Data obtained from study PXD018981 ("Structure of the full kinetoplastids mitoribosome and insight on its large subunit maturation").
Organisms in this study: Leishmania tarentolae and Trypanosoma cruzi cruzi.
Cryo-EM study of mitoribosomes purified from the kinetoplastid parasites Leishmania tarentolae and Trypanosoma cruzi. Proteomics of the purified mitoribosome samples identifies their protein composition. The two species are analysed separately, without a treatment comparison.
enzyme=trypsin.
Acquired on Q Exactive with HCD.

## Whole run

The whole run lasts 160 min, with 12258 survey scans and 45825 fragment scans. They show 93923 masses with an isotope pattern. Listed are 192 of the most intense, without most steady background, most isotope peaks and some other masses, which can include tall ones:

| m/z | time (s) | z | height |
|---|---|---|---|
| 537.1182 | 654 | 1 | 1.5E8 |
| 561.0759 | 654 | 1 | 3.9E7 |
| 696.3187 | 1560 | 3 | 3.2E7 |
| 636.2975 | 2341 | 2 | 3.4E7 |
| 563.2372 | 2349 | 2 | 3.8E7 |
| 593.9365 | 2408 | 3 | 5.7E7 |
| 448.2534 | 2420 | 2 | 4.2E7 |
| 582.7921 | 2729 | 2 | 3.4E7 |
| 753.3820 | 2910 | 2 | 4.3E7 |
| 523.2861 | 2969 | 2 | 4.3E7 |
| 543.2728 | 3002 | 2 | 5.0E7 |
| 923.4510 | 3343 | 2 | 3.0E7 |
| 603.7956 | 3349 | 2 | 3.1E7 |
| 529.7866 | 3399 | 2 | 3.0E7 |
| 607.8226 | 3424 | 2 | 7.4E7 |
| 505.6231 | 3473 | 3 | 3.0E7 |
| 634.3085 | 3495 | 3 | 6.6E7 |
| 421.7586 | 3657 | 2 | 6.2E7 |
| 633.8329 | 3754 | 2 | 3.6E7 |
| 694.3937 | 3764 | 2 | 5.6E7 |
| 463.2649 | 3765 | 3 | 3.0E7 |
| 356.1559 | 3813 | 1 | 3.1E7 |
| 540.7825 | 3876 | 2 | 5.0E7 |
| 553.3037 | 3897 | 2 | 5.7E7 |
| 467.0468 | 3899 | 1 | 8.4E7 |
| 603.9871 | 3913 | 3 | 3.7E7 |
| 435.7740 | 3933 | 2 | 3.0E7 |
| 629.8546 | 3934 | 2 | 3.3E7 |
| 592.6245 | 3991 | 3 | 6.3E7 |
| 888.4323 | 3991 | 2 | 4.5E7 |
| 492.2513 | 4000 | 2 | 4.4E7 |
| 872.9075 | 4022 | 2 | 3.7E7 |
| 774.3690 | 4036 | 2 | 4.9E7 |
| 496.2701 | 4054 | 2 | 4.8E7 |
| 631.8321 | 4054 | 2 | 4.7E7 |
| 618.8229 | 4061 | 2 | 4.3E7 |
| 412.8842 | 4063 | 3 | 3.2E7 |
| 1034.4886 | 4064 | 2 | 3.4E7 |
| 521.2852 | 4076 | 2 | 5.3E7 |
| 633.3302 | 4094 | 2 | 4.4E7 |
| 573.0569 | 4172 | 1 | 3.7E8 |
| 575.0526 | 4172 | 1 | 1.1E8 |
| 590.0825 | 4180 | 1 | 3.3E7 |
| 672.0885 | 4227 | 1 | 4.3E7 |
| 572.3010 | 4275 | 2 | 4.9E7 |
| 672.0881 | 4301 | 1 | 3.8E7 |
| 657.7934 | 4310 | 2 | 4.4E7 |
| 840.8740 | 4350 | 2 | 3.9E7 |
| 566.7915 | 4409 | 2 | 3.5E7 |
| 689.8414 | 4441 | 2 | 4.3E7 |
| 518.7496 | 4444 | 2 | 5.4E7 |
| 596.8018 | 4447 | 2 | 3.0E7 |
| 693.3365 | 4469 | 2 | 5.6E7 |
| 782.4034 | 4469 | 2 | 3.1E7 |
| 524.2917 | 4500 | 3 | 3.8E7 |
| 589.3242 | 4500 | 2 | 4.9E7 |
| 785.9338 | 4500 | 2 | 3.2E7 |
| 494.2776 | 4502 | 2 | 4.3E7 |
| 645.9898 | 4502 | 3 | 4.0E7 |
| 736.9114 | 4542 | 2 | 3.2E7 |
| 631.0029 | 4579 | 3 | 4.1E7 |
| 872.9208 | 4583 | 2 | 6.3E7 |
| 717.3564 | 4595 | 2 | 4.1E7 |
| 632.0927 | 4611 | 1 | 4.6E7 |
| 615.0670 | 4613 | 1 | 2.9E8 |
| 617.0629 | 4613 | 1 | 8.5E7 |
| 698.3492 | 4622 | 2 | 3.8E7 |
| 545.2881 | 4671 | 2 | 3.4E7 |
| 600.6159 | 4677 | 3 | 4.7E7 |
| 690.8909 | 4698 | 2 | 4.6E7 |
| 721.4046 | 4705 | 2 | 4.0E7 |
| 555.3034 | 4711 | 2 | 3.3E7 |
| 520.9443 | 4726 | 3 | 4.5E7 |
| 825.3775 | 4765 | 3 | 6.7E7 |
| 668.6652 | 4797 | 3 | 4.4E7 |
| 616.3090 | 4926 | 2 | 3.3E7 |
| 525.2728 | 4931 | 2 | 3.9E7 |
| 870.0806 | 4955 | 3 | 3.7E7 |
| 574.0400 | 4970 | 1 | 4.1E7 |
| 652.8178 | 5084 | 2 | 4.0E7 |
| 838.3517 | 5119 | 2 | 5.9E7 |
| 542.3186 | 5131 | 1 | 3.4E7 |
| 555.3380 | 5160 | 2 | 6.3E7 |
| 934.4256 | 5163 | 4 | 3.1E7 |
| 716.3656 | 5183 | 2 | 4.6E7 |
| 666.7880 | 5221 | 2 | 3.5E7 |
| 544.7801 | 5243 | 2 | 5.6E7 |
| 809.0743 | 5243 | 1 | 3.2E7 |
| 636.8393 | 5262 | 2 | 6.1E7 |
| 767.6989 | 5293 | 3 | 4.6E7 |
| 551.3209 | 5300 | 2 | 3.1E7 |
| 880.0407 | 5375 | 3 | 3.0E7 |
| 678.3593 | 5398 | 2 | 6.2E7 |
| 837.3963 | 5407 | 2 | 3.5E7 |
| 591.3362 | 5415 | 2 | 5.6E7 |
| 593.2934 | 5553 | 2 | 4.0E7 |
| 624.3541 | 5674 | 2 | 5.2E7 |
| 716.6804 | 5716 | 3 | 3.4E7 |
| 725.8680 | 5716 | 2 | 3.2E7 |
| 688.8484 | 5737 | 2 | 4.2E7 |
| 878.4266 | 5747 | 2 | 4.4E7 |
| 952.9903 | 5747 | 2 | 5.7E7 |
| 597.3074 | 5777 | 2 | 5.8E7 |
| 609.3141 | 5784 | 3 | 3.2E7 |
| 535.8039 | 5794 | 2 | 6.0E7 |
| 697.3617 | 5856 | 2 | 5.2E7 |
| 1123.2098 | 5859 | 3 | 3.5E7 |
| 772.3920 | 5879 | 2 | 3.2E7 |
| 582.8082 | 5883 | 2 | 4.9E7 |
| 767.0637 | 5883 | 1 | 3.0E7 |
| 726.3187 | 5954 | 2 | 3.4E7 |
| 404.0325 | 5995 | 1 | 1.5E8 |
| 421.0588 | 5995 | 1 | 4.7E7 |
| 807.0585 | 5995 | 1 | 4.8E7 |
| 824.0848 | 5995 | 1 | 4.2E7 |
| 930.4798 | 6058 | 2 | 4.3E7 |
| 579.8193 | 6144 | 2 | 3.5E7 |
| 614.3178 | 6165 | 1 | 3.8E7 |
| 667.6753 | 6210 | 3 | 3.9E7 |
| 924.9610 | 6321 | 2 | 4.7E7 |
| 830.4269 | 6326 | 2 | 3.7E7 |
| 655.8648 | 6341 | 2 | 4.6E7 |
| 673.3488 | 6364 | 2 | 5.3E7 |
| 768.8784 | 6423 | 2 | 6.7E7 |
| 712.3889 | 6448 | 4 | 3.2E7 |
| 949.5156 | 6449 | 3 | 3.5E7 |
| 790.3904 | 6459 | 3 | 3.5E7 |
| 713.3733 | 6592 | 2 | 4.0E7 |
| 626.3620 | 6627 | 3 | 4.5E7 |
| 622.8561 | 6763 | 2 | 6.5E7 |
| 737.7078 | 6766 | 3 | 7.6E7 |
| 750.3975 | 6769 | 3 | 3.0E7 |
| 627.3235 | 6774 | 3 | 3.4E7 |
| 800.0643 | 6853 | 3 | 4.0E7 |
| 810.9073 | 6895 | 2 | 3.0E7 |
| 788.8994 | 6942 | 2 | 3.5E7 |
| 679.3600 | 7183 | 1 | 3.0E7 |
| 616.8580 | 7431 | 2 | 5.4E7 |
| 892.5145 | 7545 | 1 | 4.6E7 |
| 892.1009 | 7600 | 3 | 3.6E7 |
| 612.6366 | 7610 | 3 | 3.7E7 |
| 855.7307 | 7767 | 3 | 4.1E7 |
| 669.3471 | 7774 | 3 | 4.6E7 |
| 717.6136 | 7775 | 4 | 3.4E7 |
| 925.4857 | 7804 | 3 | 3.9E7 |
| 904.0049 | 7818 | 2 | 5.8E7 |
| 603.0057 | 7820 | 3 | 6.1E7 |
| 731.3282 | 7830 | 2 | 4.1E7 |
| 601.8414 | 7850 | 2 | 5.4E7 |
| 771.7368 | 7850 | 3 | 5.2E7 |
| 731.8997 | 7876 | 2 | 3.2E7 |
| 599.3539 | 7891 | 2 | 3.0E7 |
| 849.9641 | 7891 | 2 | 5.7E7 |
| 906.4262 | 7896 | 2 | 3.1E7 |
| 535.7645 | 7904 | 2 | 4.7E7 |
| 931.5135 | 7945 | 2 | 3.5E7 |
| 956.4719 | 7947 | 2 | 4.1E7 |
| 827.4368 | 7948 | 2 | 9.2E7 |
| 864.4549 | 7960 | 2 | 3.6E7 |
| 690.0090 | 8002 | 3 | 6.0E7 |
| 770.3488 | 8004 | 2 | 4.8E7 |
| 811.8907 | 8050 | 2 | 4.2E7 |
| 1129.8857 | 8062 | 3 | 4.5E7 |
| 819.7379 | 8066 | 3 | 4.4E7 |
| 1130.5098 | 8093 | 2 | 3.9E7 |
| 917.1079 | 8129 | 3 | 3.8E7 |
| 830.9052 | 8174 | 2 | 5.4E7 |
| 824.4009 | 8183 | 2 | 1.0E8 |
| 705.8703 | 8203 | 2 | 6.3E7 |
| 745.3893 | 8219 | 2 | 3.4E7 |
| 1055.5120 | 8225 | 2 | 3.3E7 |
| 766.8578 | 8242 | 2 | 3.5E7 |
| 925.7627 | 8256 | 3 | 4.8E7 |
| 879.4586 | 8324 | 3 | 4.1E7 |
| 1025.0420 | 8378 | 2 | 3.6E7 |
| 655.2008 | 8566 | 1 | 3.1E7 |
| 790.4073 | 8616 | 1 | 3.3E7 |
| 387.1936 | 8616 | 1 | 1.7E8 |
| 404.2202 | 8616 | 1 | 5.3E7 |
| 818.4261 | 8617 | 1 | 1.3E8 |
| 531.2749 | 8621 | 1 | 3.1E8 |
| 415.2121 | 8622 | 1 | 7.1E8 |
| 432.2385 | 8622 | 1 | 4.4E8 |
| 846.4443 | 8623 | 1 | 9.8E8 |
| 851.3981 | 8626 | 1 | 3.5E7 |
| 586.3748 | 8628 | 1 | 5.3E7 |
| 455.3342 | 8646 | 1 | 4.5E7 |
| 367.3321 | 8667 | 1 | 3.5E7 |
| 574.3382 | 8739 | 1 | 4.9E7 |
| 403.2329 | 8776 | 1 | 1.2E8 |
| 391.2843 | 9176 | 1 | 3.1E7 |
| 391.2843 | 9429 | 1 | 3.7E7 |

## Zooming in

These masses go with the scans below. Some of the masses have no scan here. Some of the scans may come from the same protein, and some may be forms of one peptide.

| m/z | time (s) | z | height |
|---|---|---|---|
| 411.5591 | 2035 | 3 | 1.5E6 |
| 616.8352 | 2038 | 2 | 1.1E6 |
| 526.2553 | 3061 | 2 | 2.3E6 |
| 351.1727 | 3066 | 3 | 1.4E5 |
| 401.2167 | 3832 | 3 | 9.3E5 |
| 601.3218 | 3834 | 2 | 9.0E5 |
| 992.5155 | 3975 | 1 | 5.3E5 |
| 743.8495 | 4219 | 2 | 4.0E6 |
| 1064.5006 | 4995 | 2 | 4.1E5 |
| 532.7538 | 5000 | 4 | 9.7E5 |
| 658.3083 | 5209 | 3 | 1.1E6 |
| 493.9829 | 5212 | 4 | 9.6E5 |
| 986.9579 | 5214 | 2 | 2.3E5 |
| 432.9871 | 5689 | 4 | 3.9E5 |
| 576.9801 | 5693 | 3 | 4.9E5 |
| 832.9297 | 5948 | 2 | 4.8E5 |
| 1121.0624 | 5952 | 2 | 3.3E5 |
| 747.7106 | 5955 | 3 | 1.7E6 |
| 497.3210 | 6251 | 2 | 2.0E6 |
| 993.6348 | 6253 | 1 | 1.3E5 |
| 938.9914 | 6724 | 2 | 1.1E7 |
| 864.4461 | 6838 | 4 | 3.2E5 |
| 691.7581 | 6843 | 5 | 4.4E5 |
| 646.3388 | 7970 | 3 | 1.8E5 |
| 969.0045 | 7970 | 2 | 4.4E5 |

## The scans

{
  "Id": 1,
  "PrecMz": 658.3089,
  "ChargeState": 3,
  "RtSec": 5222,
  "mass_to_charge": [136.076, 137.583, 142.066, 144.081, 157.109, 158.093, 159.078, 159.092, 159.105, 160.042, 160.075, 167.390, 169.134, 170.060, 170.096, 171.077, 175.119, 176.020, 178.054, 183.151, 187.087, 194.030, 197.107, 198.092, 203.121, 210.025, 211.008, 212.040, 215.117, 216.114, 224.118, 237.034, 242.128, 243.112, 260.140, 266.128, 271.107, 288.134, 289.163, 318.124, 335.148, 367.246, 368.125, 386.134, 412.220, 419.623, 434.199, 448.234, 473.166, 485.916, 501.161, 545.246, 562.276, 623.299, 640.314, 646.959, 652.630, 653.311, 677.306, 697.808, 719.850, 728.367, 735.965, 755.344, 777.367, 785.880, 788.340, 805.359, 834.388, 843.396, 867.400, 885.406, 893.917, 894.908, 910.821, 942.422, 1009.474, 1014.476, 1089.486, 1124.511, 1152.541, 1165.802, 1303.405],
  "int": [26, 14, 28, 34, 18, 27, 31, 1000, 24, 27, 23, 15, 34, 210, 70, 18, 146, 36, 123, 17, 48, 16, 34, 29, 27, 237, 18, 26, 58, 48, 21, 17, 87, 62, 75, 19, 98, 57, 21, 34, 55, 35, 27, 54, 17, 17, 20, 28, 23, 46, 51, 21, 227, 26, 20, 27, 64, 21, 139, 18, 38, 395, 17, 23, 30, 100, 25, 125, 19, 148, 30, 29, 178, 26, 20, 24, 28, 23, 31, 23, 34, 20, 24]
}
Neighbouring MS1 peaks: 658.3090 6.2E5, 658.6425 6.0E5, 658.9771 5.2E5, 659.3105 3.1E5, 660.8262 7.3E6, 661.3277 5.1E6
Possible identities:
1. WTDDPIRFHQDNIC(+57.02)R | 0.99
Assignments:
y1 175.119
y2 335.148
y3 448.234
y4 562.276
y5 677.306
y6 805.359
y7 942.422
y8 1089.486
y8^2+ 545.246
y9^2+ 623.299
y11^2+ 728.367
y12^2+ 785.880
y13^2+ 843.396
y14^2+ 893.917
b2 288.134
y1-18 157.109
y1-17 158.093
y2-17 318.124
y6-17 788.340
y11-17^2+ 719.850
y12-17^2+ 777.367
y13-18^2+ 834.388
y14-17^2+ 885.406
b7-17 867.400
b7-17^2+ 434.199
b8-17 1014.476
b11-17^2+ 697.808
a2 260.140
precursor-17^3+ 652.630
int(PIR) 367.246
imm(W) 159.092

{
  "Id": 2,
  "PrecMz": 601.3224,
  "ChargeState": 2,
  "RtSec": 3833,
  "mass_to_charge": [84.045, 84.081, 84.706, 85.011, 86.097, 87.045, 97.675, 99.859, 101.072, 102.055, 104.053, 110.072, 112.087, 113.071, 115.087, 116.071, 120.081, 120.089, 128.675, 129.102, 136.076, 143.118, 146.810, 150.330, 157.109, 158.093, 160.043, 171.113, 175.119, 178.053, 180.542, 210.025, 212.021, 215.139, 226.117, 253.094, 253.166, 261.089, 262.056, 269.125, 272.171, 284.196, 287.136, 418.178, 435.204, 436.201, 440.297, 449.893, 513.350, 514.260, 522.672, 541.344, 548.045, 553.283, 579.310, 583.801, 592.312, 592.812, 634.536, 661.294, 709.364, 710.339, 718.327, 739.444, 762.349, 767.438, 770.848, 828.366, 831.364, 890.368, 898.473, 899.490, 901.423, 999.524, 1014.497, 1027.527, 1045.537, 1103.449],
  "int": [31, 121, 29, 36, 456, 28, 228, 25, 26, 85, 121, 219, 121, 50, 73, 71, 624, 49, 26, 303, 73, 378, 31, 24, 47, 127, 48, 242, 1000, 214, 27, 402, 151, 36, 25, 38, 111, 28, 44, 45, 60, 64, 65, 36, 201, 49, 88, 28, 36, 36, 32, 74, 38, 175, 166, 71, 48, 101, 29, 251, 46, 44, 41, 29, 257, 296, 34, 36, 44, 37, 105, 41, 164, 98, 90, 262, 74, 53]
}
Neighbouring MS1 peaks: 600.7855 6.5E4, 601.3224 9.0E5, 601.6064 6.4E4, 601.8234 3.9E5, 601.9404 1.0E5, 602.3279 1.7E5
Possible identities:
1. GILRTPEMER | 0.99
Assignments:
y1 175.119
y3 435.204
y5 661.294
y6 762.349
b2 171.113
b3 284.196
b4 440.297
b5 541.344
b7 767.438
b8 898.473
b9 1027.527
b9^2+ 514.260
y1-18 157.109
y1-17 158.093
y2-17 287.136
y3-17 418.178
y7-17 901.423
y8-17 1014.497
a2 143.118
a5 513.350
a7 739.444
a9 999.524
precursor-18^2+ 592.312
precursor-17^2+ 592.812
int(EM) 261.089
imm(E-18) 84.045
imm(L/I) 86.097
imm(E) 102.055
imm(M) 104.053
imm(R-17) 112.087

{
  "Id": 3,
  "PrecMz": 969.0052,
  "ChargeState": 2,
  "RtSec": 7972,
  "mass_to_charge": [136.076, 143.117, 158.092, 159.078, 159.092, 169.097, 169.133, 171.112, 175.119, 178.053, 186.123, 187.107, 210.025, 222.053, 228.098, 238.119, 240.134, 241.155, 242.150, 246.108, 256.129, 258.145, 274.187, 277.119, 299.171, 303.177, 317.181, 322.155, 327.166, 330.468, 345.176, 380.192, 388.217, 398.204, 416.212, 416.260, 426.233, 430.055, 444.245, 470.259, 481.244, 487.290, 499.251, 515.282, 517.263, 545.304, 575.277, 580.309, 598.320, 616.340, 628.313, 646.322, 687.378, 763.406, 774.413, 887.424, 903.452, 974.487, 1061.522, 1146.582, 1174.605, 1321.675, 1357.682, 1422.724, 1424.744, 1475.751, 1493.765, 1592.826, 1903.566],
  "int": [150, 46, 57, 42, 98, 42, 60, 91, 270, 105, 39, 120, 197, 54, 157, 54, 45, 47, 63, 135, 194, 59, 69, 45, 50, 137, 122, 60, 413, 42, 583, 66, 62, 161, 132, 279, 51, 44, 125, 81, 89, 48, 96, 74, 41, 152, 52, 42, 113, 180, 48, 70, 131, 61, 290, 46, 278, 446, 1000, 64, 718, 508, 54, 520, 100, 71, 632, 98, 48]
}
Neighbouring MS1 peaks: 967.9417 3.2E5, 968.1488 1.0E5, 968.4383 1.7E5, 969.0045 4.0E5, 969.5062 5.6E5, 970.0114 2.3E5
Possible identities:
1. VSSAVATFLSAESAAELQR | 0.99
Assignments:
y1 175.119
y2 303.177
y3 416.260
y4 545.304
y6 687.378
y7 774.413
y8 903.452
y9 974.487
y10 1061.522
y11 1174.605
y13 1422.724
y14 1493.765
y15 1592.826
b2 187.107
b4 345.176
b5 444.245
b6 515.282
b8 763.406
b14 1321.675
y1-17 158.092
y14-18 1475.751
b2-18 169.097
b3-18 256.129
b4-18 327.166
b5-18 426.233
b7-18 598.320
a4 317.181
a6 487.290
int(AV-28) 143.117
int(SA) 159.078
int(AV) 171.112
int(SSA-18) 228.098
int(SAV-18) 240.134
int(LQ) 242.150
int(SSA) 246.108
int(SAV) 258.145

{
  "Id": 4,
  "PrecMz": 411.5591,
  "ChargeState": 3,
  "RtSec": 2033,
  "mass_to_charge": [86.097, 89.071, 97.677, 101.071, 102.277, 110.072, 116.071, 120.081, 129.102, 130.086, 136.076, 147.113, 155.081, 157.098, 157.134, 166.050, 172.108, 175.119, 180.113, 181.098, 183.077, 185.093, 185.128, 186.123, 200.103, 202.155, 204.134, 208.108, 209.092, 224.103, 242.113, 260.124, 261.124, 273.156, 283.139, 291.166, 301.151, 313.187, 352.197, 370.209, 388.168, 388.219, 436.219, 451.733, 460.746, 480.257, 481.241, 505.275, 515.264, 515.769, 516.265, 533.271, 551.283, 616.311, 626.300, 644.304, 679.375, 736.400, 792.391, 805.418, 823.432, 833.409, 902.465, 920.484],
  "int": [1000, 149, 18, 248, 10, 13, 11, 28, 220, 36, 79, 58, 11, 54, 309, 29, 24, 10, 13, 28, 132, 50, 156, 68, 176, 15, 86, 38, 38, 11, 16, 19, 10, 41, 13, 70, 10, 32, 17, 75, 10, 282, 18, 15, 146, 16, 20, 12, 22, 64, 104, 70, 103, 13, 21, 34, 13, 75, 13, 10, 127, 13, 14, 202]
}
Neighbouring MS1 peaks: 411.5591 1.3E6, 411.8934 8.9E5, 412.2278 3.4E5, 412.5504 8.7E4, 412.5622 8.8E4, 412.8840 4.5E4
Possible identities:
1. LAQPSGKYPSGK | 0.99
Assignments:
y1 147.113
y2 204.134
y3 291.166
y4 388.219
y5 551.283
y6 679.375
y7 736.400
y8 823.432
y9 920.484
y9^2+ 460.746
b2 185.128
b3 313.187
y1-18 129.102
y1-17 130.086
y2-18 186.123
y3-18 273.156
y4-18 370.209
y5-18 533.271
y8-18 805.418
y9-18 902.465
y10-18^2+ 515.769
y10-17^2+ 516.265
a2 157.134
int(PS-28) 157.098
int(AQ-28) 172.108
int(PS) 185.093
int(AQ) 200.103
int(PSG-18) 224.103
int(PSG) 242.113
int(YP) 261.124
int(SGKY) 436.219
imm(L/I) 86.097
imm(Q) 101.071
imm(Y) 136.076

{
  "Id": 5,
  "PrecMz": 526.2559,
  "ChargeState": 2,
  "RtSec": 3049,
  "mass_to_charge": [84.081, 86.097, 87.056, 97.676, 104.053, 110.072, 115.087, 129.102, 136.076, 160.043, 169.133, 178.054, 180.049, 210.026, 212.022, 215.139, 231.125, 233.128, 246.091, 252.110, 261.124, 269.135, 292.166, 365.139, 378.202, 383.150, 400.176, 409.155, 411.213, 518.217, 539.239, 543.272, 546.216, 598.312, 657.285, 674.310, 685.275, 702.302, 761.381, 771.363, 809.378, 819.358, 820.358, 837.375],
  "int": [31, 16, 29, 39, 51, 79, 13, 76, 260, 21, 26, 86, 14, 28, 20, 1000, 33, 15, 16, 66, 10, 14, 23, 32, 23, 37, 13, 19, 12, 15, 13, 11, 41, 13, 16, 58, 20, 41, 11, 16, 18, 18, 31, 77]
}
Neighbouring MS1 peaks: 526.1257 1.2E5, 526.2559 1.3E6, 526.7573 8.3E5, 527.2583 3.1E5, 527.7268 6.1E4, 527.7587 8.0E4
Possible identities:
1. YKHNMYPV | 0.98
Assignments:
y2 215.139
y3 378.202
b2 292.166
b4 543.272
b5 674.310
b6 837.375
b3-18 411.213
b5-17 657.285
b6-18 819.358
a6 809.378
int(YP-28) 233.128
int(NM) 246.091
int(HN) 252.110
int(YP) 261.124
int(HNM) 383.150
int(NMY) 409.155
int(HNMY) 546.216
imm(K-17) 84.081
imm(N) 87.056
imm(M) 104.053
imm(H) 110.072
imm(Y) 136.076

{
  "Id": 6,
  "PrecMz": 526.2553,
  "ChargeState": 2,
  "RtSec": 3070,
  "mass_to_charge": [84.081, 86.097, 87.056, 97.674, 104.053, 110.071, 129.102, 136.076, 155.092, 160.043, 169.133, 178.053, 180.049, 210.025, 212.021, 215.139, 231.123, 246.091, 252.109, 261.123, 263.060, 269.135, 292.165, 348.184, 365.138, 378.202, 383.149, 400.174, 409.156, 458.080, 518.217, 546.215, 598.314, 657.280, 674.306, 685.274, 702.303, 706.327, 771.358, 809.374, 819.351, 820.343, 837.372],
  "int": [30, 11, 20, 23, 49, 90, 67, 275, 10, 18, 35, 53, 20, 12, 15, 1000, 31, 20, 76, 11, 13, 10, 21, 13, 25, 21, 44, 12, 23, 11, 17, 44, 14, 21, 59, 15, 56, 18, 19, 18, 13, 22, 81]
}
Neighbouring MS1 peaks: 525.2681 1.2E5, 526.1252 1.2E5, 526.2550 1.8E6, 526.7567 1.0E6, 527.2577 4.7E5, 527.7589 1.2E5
The same precursor as scan 5 and at about the same time. Shared peaks include that scan's b2, b5, b6, y2 and y3.
Possible identities:
1. YKHNMYPV | 0.90
Assignments:
y2 215.139
y3 378.202
b2 292.165
b5 674.306
b6 837.372
b5-17 657.280
b6-17 820.343
a6 809.374
int(NM) 246.091
int(HN) 252.109
int(YP) 261.123
int(HNM) 383.149
int(NMY) 409.156
int(HNMY) 546.215
imm(K-17) 84.081
imm(N) 87.056
imm(M) 104.053
imm(H) 110.071
imm(Y) 136.076

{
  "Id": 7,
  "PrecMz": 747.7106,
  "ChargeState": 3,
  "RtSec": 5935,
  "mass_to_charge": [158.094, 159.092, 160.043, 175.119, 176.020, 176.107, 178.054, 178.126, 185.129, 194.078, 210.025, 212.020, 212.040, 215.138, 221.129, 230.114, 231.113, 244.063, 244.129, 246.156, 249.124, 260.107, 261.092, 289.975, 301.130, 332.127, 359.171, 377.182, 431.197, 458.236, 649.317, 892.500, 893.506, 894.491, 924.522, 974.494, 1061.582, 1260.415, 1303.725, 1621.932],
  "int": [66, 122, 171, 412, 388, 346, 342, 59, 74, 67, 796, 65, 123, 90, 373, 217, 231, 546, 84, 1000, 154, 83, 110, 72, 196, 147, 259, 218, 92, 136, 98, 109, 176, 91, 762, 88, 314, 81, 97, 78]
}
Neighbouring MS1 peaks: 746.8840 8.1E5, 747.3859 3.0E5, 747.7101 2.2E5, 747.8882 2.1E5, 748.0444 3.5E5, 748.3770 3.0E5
Possible identities:
1. FTQMMEAVEIHPLQKPDAR | 0.90
Assignments:
y1 175.119
y2 246.156
y4 458.236
y8 924.522
y9 1061.582
b2 249.124
b3 377.182
y1-17 158.094
b2-18 231.113
b3-18 359.171
a2 221.129
int(TQ) 230.114
int(QM) 260.107
int(ME) 261.092
int(MEA) 332.127
int(MEAV) 431.197

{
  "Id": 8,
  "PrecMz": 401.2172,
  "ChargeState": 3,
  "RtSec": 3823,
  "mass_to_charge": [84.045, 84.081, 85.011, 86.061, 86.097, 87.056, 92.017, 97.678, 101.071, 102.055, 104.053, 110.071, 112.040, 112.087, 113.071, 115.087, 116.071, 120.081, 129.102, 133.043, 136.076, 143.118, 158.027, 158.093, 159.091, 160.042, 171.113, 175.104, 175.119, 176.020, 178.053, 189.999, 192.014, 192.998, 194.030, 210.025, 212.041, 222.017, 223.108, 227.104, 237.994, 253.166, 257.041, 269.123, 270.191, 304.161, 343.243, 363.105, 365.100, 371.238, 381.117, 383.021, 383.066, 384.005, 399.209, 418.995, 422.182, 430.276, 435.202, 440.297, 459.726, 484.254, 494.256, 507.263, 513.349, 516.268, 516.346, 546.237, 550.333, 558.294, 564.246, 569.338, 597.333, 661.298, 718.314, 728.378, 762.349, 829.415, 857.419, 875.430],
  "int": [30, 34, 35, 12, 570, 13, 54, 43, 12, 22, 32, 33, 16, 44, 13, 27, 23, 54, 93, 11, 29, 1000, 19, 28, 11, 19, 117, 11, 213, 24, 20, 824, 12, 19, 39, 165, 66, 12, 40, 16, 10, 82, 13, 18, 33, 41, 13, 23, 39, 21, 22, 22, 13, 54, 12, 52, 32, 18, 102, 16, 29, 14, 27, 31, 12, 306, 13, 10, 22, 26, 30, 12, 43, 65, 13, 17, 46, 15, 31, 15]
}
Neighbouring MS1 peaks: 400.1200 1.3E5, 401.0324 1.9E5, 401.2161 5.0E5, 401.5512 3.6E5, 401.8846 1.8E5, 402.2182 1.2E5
Same neutral mass as scan 2, at another charge and at about the same time. Recurring here: scan 2's b2, b4, y1, y3, y5 and y6.
Possible identities:
1. GILRTPEMER | 0.99
Assignments:
y1 175.119
y2 304.161
y3 435.202
y4 564.246
y5 661.298
y6 762.349
y7^2+ 459.726
y8^2+ 516.268
b2 171.113
b4 440.297
y1-17 158.093
y4-18 546.237
y8-18^2+ 507.263
a2 143.118
int(PE) 227.104
int(LR) 270.191
int(LRT) 371.238
int(RTPE) 484.254
imm(E-18) 84.045
imm(L/I) 86.097
imm(E) 102.055
imm(M) 104.053
imm(R-17) 112.087

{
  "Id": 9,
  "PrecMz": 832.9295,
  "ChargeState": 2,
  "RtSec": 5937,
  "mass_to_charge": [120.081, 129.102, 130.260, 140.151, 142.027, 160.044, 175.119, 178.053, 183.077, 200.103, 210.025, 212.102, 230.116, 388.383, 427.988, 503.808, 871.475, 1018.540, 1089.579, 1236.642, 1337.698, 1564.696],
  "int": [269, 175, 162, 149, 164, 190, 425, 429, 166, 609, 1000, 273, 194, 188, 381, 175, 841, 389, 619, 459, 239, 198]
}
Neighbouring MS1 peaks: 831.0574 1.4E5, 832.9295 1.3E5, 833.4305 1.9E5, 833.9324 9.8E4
Possible identities:
1. AQQTFAFGGNIQQVR | 0.99
Assignments:
y1 175.119
y8 871.475
y9 1018.540
y10 1089.579
y11 1236.642
y12 1337.698
b2 200.103
b2-17 183.077
int(QT-18) 212.102
int(QT) 230.116
imm(F) 120.081

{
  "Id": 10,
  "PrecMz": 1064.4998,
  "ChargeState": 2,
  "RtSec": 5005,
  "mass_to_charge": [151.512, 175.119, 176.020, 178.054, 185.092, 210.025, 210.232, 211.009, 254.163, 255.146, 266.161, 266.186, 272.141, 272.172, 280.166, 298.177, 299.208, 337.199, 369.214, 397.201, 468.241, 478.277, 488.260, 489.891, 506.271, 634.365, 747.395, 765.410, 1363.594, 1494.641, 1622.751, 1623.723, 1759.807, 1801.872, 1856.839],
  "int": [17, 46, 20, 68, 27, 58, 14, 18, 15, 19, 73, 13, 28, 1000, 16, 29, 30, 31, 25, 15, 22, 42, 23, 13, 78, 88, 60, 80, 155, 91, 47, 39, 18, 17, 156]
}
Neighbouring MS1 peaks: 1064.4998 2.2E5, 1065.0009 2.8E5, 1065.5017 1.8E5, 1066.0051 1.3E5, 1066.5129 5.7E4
Possible identities:
1. SPLAHKMPEEYGNTWDPR | 0.90
Assignments:
y1 175.119
y2 272.172
y11 1363.594
y12 1494.641
y13 1622.751
y14 1759.807
b2 185.092
b3 298.177
b4 369.214
b5 506.271
b6 634.365
b7 765.410
b16 1856.839
y2-18 254.163
y2-17 255.146
b3-18 280.166
b5-18 488.260
b7-18 747.395
a5 478.277
int(HK) 266.161
int(AHK) 337.199
int(HKM) 397.201
int(AHKM) 468.241

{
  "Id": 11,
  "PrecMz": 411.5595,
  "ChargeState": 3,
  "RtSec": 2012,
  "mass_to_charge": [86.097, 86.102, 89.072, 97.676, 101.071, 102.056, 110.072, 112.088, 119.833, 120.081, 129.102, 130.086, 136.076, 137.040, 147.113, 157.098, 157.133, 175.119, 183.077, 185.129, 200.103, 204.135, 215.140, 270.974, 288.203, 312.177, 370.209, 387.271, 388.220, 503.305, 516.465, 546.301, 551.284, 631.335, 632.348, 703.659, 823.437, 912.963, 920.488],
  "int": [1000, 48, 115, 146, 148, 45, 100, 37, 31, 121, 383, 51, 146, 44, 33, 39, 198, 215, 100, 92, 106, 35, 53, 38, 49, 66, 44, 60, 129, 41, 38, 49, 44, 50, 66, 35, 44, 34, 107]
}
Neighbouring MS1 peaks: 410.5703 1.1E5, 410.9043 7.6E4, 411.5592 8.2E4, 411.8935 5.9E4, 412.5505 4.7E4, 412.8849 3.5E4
The same precursor as scan 4 and at about the same time. The peaks in common include scan 4's b2, y1, y2, y4, y5, y8 and y9.
Possible identities:
1. LAQPSGKYPSGK | 0.99
Assignments:
y1 147.113
y2 204.135
y4 388.220
y5 551.284
y8 823.437
y9 920.488
b2 185.129
y1-18 129.102
y1-17 130.086
y4-18 370.209
a2 157.133
int(AQ) 200.103
imm(L/I) 86.097
imm(Q) 101.071
imm(Y) 136.076

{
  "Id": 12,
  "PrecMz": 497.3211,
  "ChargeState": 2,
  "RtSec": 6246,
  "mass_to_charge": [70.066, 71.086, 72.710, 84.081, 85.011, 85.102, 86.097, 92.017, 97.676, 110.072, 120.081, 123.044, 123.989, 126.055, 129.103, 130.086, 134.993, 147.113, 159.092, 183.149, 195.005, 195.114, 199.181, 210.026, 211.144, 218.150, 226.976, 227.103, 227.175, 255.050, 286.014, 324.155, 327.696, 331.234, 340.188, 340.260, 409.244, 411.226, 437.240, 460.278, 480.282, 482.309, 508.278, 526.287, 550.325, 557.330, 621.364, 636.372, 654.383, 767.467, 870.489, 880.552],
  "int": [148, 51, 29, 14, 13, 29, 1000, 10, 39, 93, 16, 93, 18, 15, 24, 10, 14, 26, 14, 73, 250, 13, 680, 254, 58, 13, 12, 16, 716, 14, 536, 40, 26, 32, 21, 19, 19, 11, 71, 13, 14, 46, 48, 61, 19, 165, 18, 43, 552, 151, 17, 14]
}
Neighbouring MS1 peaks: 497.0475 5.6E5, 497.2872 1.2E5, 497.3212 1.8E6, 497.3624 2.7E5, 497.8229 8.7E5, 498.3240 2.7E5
Possible identities:
1. LLLPPELAK | 0.99
Assignments:
y1 147.113
y2 218.150
y3 331.234
y4 460.278
y5 557.330
y6 654.383
y6^2+ 327.696
y7 767.467
y8 880.552
b2 227.175
b3 340.260
y1-18 129.103
y1-17 130.086
y6-18 636.372
a2 199.181
int(LP-28) 183.149
int(PP) 195.114
int(LP) 211.144
int(PE) 227.103
int(PPE) 324.155
int(PEL) 340.188
int(PELA) 411.226
int(LPPE) 437.240
int(PPELA) 508.278
imm(P) 70.066
imm(K-17) 84.081
imm(L/I) 86.097

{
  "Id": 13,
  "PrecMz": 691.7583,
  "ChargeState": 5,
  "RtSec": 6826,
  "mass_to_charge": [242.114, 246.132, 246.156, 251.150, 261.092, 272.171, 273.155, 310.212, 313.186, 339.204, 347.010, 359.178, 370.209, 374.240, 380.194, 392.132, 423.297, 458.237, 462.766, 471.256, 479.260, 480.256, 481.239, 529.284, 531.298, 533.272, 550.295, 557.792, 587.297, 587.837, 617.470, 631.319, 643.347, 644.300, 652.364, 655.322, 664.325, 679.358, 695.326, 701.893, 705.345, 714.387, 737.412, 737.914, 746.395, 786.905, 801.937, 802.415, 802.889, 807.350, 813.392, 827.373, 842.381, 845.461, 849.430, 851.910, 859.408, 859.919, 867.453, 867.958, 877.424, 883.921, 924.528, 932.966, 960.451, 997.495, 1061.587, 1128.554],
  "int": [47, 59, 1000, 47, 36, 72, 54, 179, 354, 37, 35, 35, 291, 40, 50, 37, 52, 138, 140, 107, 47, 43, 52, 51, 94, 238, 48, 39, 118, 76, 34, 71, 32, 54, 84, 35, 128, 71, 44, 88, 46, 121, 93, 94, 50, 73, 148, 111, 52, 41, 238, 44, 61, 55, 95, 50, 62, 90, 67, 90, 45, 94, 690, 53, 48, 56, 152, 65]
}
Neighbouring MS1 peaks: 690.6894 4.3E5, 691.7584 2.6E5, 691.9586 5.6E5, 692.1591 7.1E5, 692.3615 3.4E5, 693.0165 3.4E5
Relative to scan 7, the neutral mass is about 1213.65 Da heavier. Shared peaks include that scan's y2, y4, y8 and y9.
Possible identities:
1. LAQPSGKYPSGKFTQMMEAVEIHPLQKPDAR | 0.90
Assignments:
y2 246.156
y4 458.237
y6 714.387
y8 924.528
y8^2+ 462.766
y9 1061.587
y9^2+ 531.298
y10^2+ 587.837
y11^2+ 652.364
y12^2+ 701.893
y13^2+ 737.412
y14^2+ 801.937
y15^2+ 867.453
y16^2+ 932.966
b3 313.186
b8 845.461
y11-18^2+ 643.347
b5-18 479.260
b15-18^2+ 786.905
int(PSG) 242.114
int(IH) 251.150
int(ME) 261.092
int(SGK) 273.155
int(PLQ) 339.204
int(PSGK) 370.209
int(EIH) 380.194
int(MME) 392.132
int(PSGKY) 533.272
y13^2+ iso1 737.914
y15^2+ iso1 867.958

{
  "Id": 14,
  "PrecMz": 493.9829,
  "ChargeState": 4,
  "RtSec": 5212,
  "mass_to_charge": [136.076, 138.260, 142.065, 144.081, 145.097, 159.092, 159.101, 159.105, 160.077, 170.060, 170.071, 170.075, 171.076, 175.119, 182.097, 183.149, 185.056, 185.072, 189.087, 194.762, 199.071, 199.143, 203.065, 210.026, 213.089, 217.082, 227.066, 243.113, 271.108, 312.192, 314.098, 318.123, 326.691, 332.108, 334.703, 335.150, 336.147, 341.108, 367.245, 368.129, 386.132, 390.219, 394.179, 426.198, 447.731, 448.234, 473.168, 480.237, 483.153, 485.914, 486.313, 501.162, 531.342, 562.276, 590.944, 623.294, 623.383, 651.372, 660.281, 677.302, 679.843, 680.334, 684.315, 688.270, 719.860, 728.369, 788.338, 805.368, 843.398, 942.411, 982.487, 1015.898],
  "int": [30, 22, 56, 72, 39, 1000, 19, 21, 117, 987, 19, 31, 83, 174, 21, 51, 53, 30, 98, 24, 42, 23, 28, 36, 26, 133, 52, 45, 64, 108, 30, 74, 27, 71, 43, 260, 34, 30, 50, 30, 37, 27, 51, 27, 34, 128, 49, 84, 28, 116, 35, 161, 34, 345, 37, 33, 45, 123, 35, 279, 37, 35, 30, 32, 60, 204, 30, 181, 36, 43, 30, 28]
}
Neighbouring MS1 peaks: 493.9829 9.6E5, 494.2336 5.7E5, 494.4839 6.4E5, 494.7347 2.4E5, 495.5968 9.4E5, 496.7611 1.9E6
Same neutral mass as scan 1, in a different charge state and at about the same time. Recurring here: scan 1's y3, y4, y5, y6, y7, y9^2+, y11^2+ and y13^2+.
Possible identities:
1. WTDDPIRFHQDNIC(+57.02)R | 0.99
Assignments:
y1 175.119
y2 335.150
y3 448.234
y4 562.276
y5 677.302
y6 805.368
y7 942.411
y9^2+ 623.294
y10^2+ 679.843
y11^2+ 728.369
y11^3+ 485.914
y13^2+ 843.398
y2-17 318.123
y5-17 660.281
y6-17 788.338
y6-18^2+ 394.179
y11-17^2+ 719.860
int(TD-28) 189.087
int(TD-18) 199.071
int(DP) 213.089
int(TD) 217.082
int(TDD-18) 314.098
int(TDD) 332.108
int(PIR) 367.245
int(PIRFH) 651.372
imm(W) 159.092

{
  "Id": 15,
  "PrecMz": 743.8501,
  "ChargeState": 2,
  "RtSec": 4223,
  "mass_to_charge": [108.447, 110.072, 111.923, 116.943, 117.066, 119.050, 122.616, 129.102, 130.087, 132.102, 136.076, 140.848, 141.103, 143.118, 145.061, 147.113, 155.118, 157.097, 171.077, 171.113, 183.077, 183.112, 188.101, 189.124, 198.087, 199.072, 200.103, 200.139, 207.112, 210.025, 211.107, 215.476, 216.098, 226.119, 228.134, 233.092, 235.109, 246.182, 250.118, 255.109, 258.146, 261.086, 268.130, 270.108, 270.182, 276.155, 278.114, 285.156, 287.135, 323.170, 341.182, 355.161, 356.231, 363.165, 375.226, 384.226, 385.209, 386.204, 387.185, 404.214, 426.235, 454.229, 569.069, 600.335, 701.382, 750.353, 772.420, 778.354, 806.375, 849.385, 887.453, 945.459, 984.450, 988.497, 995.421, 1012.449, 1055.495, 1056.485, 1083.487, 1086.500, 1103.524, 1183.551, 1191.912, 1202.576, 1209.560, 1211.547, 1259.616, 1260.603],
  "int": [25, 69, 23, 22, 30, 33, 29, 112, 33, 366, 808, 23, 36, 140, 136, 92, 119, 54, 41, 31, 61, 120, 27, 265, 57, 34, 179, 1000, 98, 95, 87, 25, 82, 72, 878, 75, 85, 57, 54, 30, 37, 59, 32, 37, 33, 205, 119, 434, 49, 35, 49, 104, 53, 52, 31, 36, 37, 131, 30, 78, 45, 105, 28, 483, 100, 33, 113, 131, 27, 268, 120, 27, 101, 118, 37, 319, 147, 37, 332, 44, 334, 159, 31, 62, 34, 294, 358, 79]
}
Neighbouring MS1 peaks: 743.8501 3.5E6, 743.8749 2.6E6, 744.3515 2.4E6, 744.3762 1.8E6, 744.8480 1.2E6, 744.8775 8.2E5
Possible identities:
1. YNASRGEAYAQSGI | 0.99
Assignments:
y1 132.102
y2 189.124
y3 276.155
y4 404.214
b2 278.114
b7 778.354
b8 849.385
b9 1012.449
b10 1083.487
b11 1211.547
y2-18 171.113
y3-18 258.146
y4-18 386.204
y4-17 387.185
b2-17 261.086
b9-17 995.421
a2 250.118
a7 750.353
a9 984.450
a10 1055.495
a11 1183.551
int(AQS) 287.135
int(YAQ) 363.165
imm(Y) 136.076
Probably mixed in: NLGVDTDATPQEVK, charge 2, m/z 743.87; its peaks: y1 147.113, b2 228.134, y2 246.182, b3 285.156, y3 375.226, b4 384.226, y5 600.335, y6 701.382, y7 772.420, y8 887.453, y9 988.497, y10 1103.524, y12 1259.616

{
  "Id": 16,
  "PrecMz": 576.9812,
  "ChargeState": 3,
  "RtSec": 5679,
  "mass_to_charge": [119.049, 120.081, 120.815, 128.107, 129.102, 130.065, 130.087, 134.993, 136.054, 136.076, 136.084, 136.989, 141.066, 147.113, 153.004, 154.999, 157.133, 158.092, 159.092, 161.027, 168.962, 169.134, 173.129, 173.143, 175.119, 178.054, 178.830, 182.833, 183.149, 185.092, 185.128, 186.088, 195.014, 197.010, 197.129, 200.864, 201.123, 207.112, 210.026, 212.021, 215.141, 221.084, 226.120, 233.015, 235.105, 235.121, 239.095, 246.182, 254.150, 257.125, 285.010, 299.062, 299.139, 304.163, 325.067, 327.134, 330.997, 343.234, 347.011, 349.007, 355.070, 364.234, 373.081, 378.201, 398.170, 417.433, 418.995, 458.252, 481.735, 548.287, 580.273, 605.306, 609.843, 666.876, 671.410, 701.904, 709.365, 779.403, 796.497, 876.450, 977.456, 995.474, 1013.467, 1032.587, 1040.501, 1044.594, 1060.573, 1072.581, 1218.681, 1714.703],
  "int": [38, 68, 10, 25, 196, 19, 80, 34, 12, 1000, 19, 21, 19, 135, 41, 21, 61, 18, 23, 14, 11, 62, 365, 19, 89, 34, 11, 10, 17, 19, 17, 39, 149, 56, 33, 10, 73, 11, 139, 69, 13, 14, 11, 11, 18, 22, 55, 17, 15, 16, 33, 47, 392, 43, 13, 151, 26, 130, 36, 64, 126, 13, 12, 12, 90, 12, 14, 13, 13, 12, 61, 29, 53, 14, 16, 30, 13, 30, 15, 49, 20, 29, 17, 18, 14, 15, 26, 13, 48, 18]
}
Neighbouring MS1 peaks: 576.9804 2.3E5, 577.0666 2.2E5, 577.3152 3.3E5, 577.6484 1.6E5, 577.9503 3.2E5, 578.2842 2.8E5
Possible identities:
1. YYALPHLRGPSMPVK | 0.90
Assignments:
y1 147.113
y2 246.182
y3 343.234
y11 1218.681
y11^2+ 609.843
y13^2+ 701.904
b2 327.134
b3 398.170
y1-18 129.102
y1-17 130.087
a2 299.139
int(AL-28) 157.133
int(PV-28) 169.134
int(PS) 185.092
int(AL) 185.128
int(PV) 197.129
int(PH) 235.121
imm(Y) 136.076

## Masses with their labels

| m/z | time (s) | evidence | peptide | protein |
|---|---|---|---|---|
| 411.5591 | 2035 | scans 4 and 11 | LAQPSGKYPSGK | Uncharacterized protein (A0A640KQ02) |
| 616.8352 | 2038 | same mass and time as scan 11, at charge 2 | LAQPSGKYPSGK | Uncharacterized protein (A0A640KQ02) |
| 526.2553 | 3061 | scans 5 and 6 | YKHNMYPV | Uncharacterized protein (A0A640KQ02) |
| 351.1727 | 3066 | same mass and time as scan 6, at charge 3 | YKHNMYPV | Uncharacterized protein (A0A640KQ02) |
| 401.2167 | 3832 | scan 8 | GILRTPEMER | Uncharacterized protein (A0A640KQ02) |
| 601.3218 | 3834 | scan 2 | GILRTPEMER | Uncharacterized protein (A0A640KQ02) |
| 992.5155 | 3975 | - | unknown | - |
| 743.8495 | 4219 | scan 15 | YNASRGEAYAQSGI | Histone H2B (A0A640KKU1) |
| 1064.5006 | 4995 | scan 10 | SPLAHKMPEEYGNTWDPR | Uncharacterized protein (A0A640KQ02) |
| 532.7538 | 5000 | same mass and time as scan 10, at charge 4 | SPLAHKMPEEYGNTWDPR | Uncharacterized protein (A0A640KQ02) |
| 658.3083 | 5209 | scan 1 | WTDDPIRFHQDNIC(+57.02)R | Uncharacterized protein (A0A640KQ02) |
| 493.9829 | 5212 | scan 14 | WTDDPIRFHQDNIC(+57.02)R | Uncharacterized protein (A0A640KQ02) |
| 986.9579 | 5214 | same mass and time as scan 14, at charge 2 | WTDDPIRFHQDNIC(+57.02)R | Uncharacterized protein (A0A640KQ02) |
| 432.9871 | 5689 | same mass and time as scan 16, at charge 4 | YYALPHLRGPSMPVK | Uncharacterized protein (A0A640KQ02) |
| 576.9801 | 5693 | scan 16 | YYALPHLRGPSMPVK | Uncharacterized protein (A0A640KQ02) |
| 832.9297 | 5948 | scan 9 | AQQTFAFGGNIQQVR | G domain-containing protein (A0A640KI82) |
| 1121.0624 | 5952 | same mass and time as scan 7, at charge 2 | FTQMMEAVEIHPLQKPDAR | Uncharacterized protein (A0A640KQ02) |
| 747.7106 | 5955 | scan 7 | FTQMMEAVEIHPLQKPDAR | Uncharacterized protein (A0A640KQ02) |
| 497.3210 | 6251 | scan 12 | LLLPPELAK | Histone H2B (A0A640KKU1) |
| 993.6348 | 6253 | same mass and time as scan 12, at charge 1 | LLLPPELAK | Histone H2B (A0A640KKU1) |
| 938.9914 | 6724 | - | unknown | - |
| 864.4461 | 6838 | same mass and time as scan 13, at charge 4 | LAQPSGKYPSGKFTQMMEAVEIHPLQKPDAR | Uncharacterized protein (A0A640KQ02) |
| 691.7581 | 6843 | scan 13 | LAQPSGKYPSGKFTQMMEAVEIHPLQKPDAR | Uncharacterized protein (A0A640KQ02) |
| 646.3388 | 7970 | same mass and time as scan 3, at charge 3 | VSSAVATFLSAESAAELQR | G domain-containing protein (A0A640KI82) |
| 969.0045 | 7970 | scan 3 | VSSAVATFLSAESAAELQR | G domain-containing protein (A0A640KI82) |

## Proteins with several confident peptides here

- Scans 1, 2, 4, 5, 6, 7, 8, 10, 11, 13, 14 and 16: 8 peptides of Uncharacterized protein (LtaPh_3224700, A0A640KQ02). These scans cover residues 42-59, 82-96 and 221-284 of its 284 residues.
- Scans 3 and 9: 2 peptides of G domain-containing protein (LtaPh_2310100, A0A640KI82). These scans cover residues 123-141 and 250-264 of its 578 residues.
- Scans 12 and 15: 2 peptides of Histone H2B (LtaPh_2802200, A0A640KKU1). These scans cover residues 108-116 and 129-142 of its 142 residues.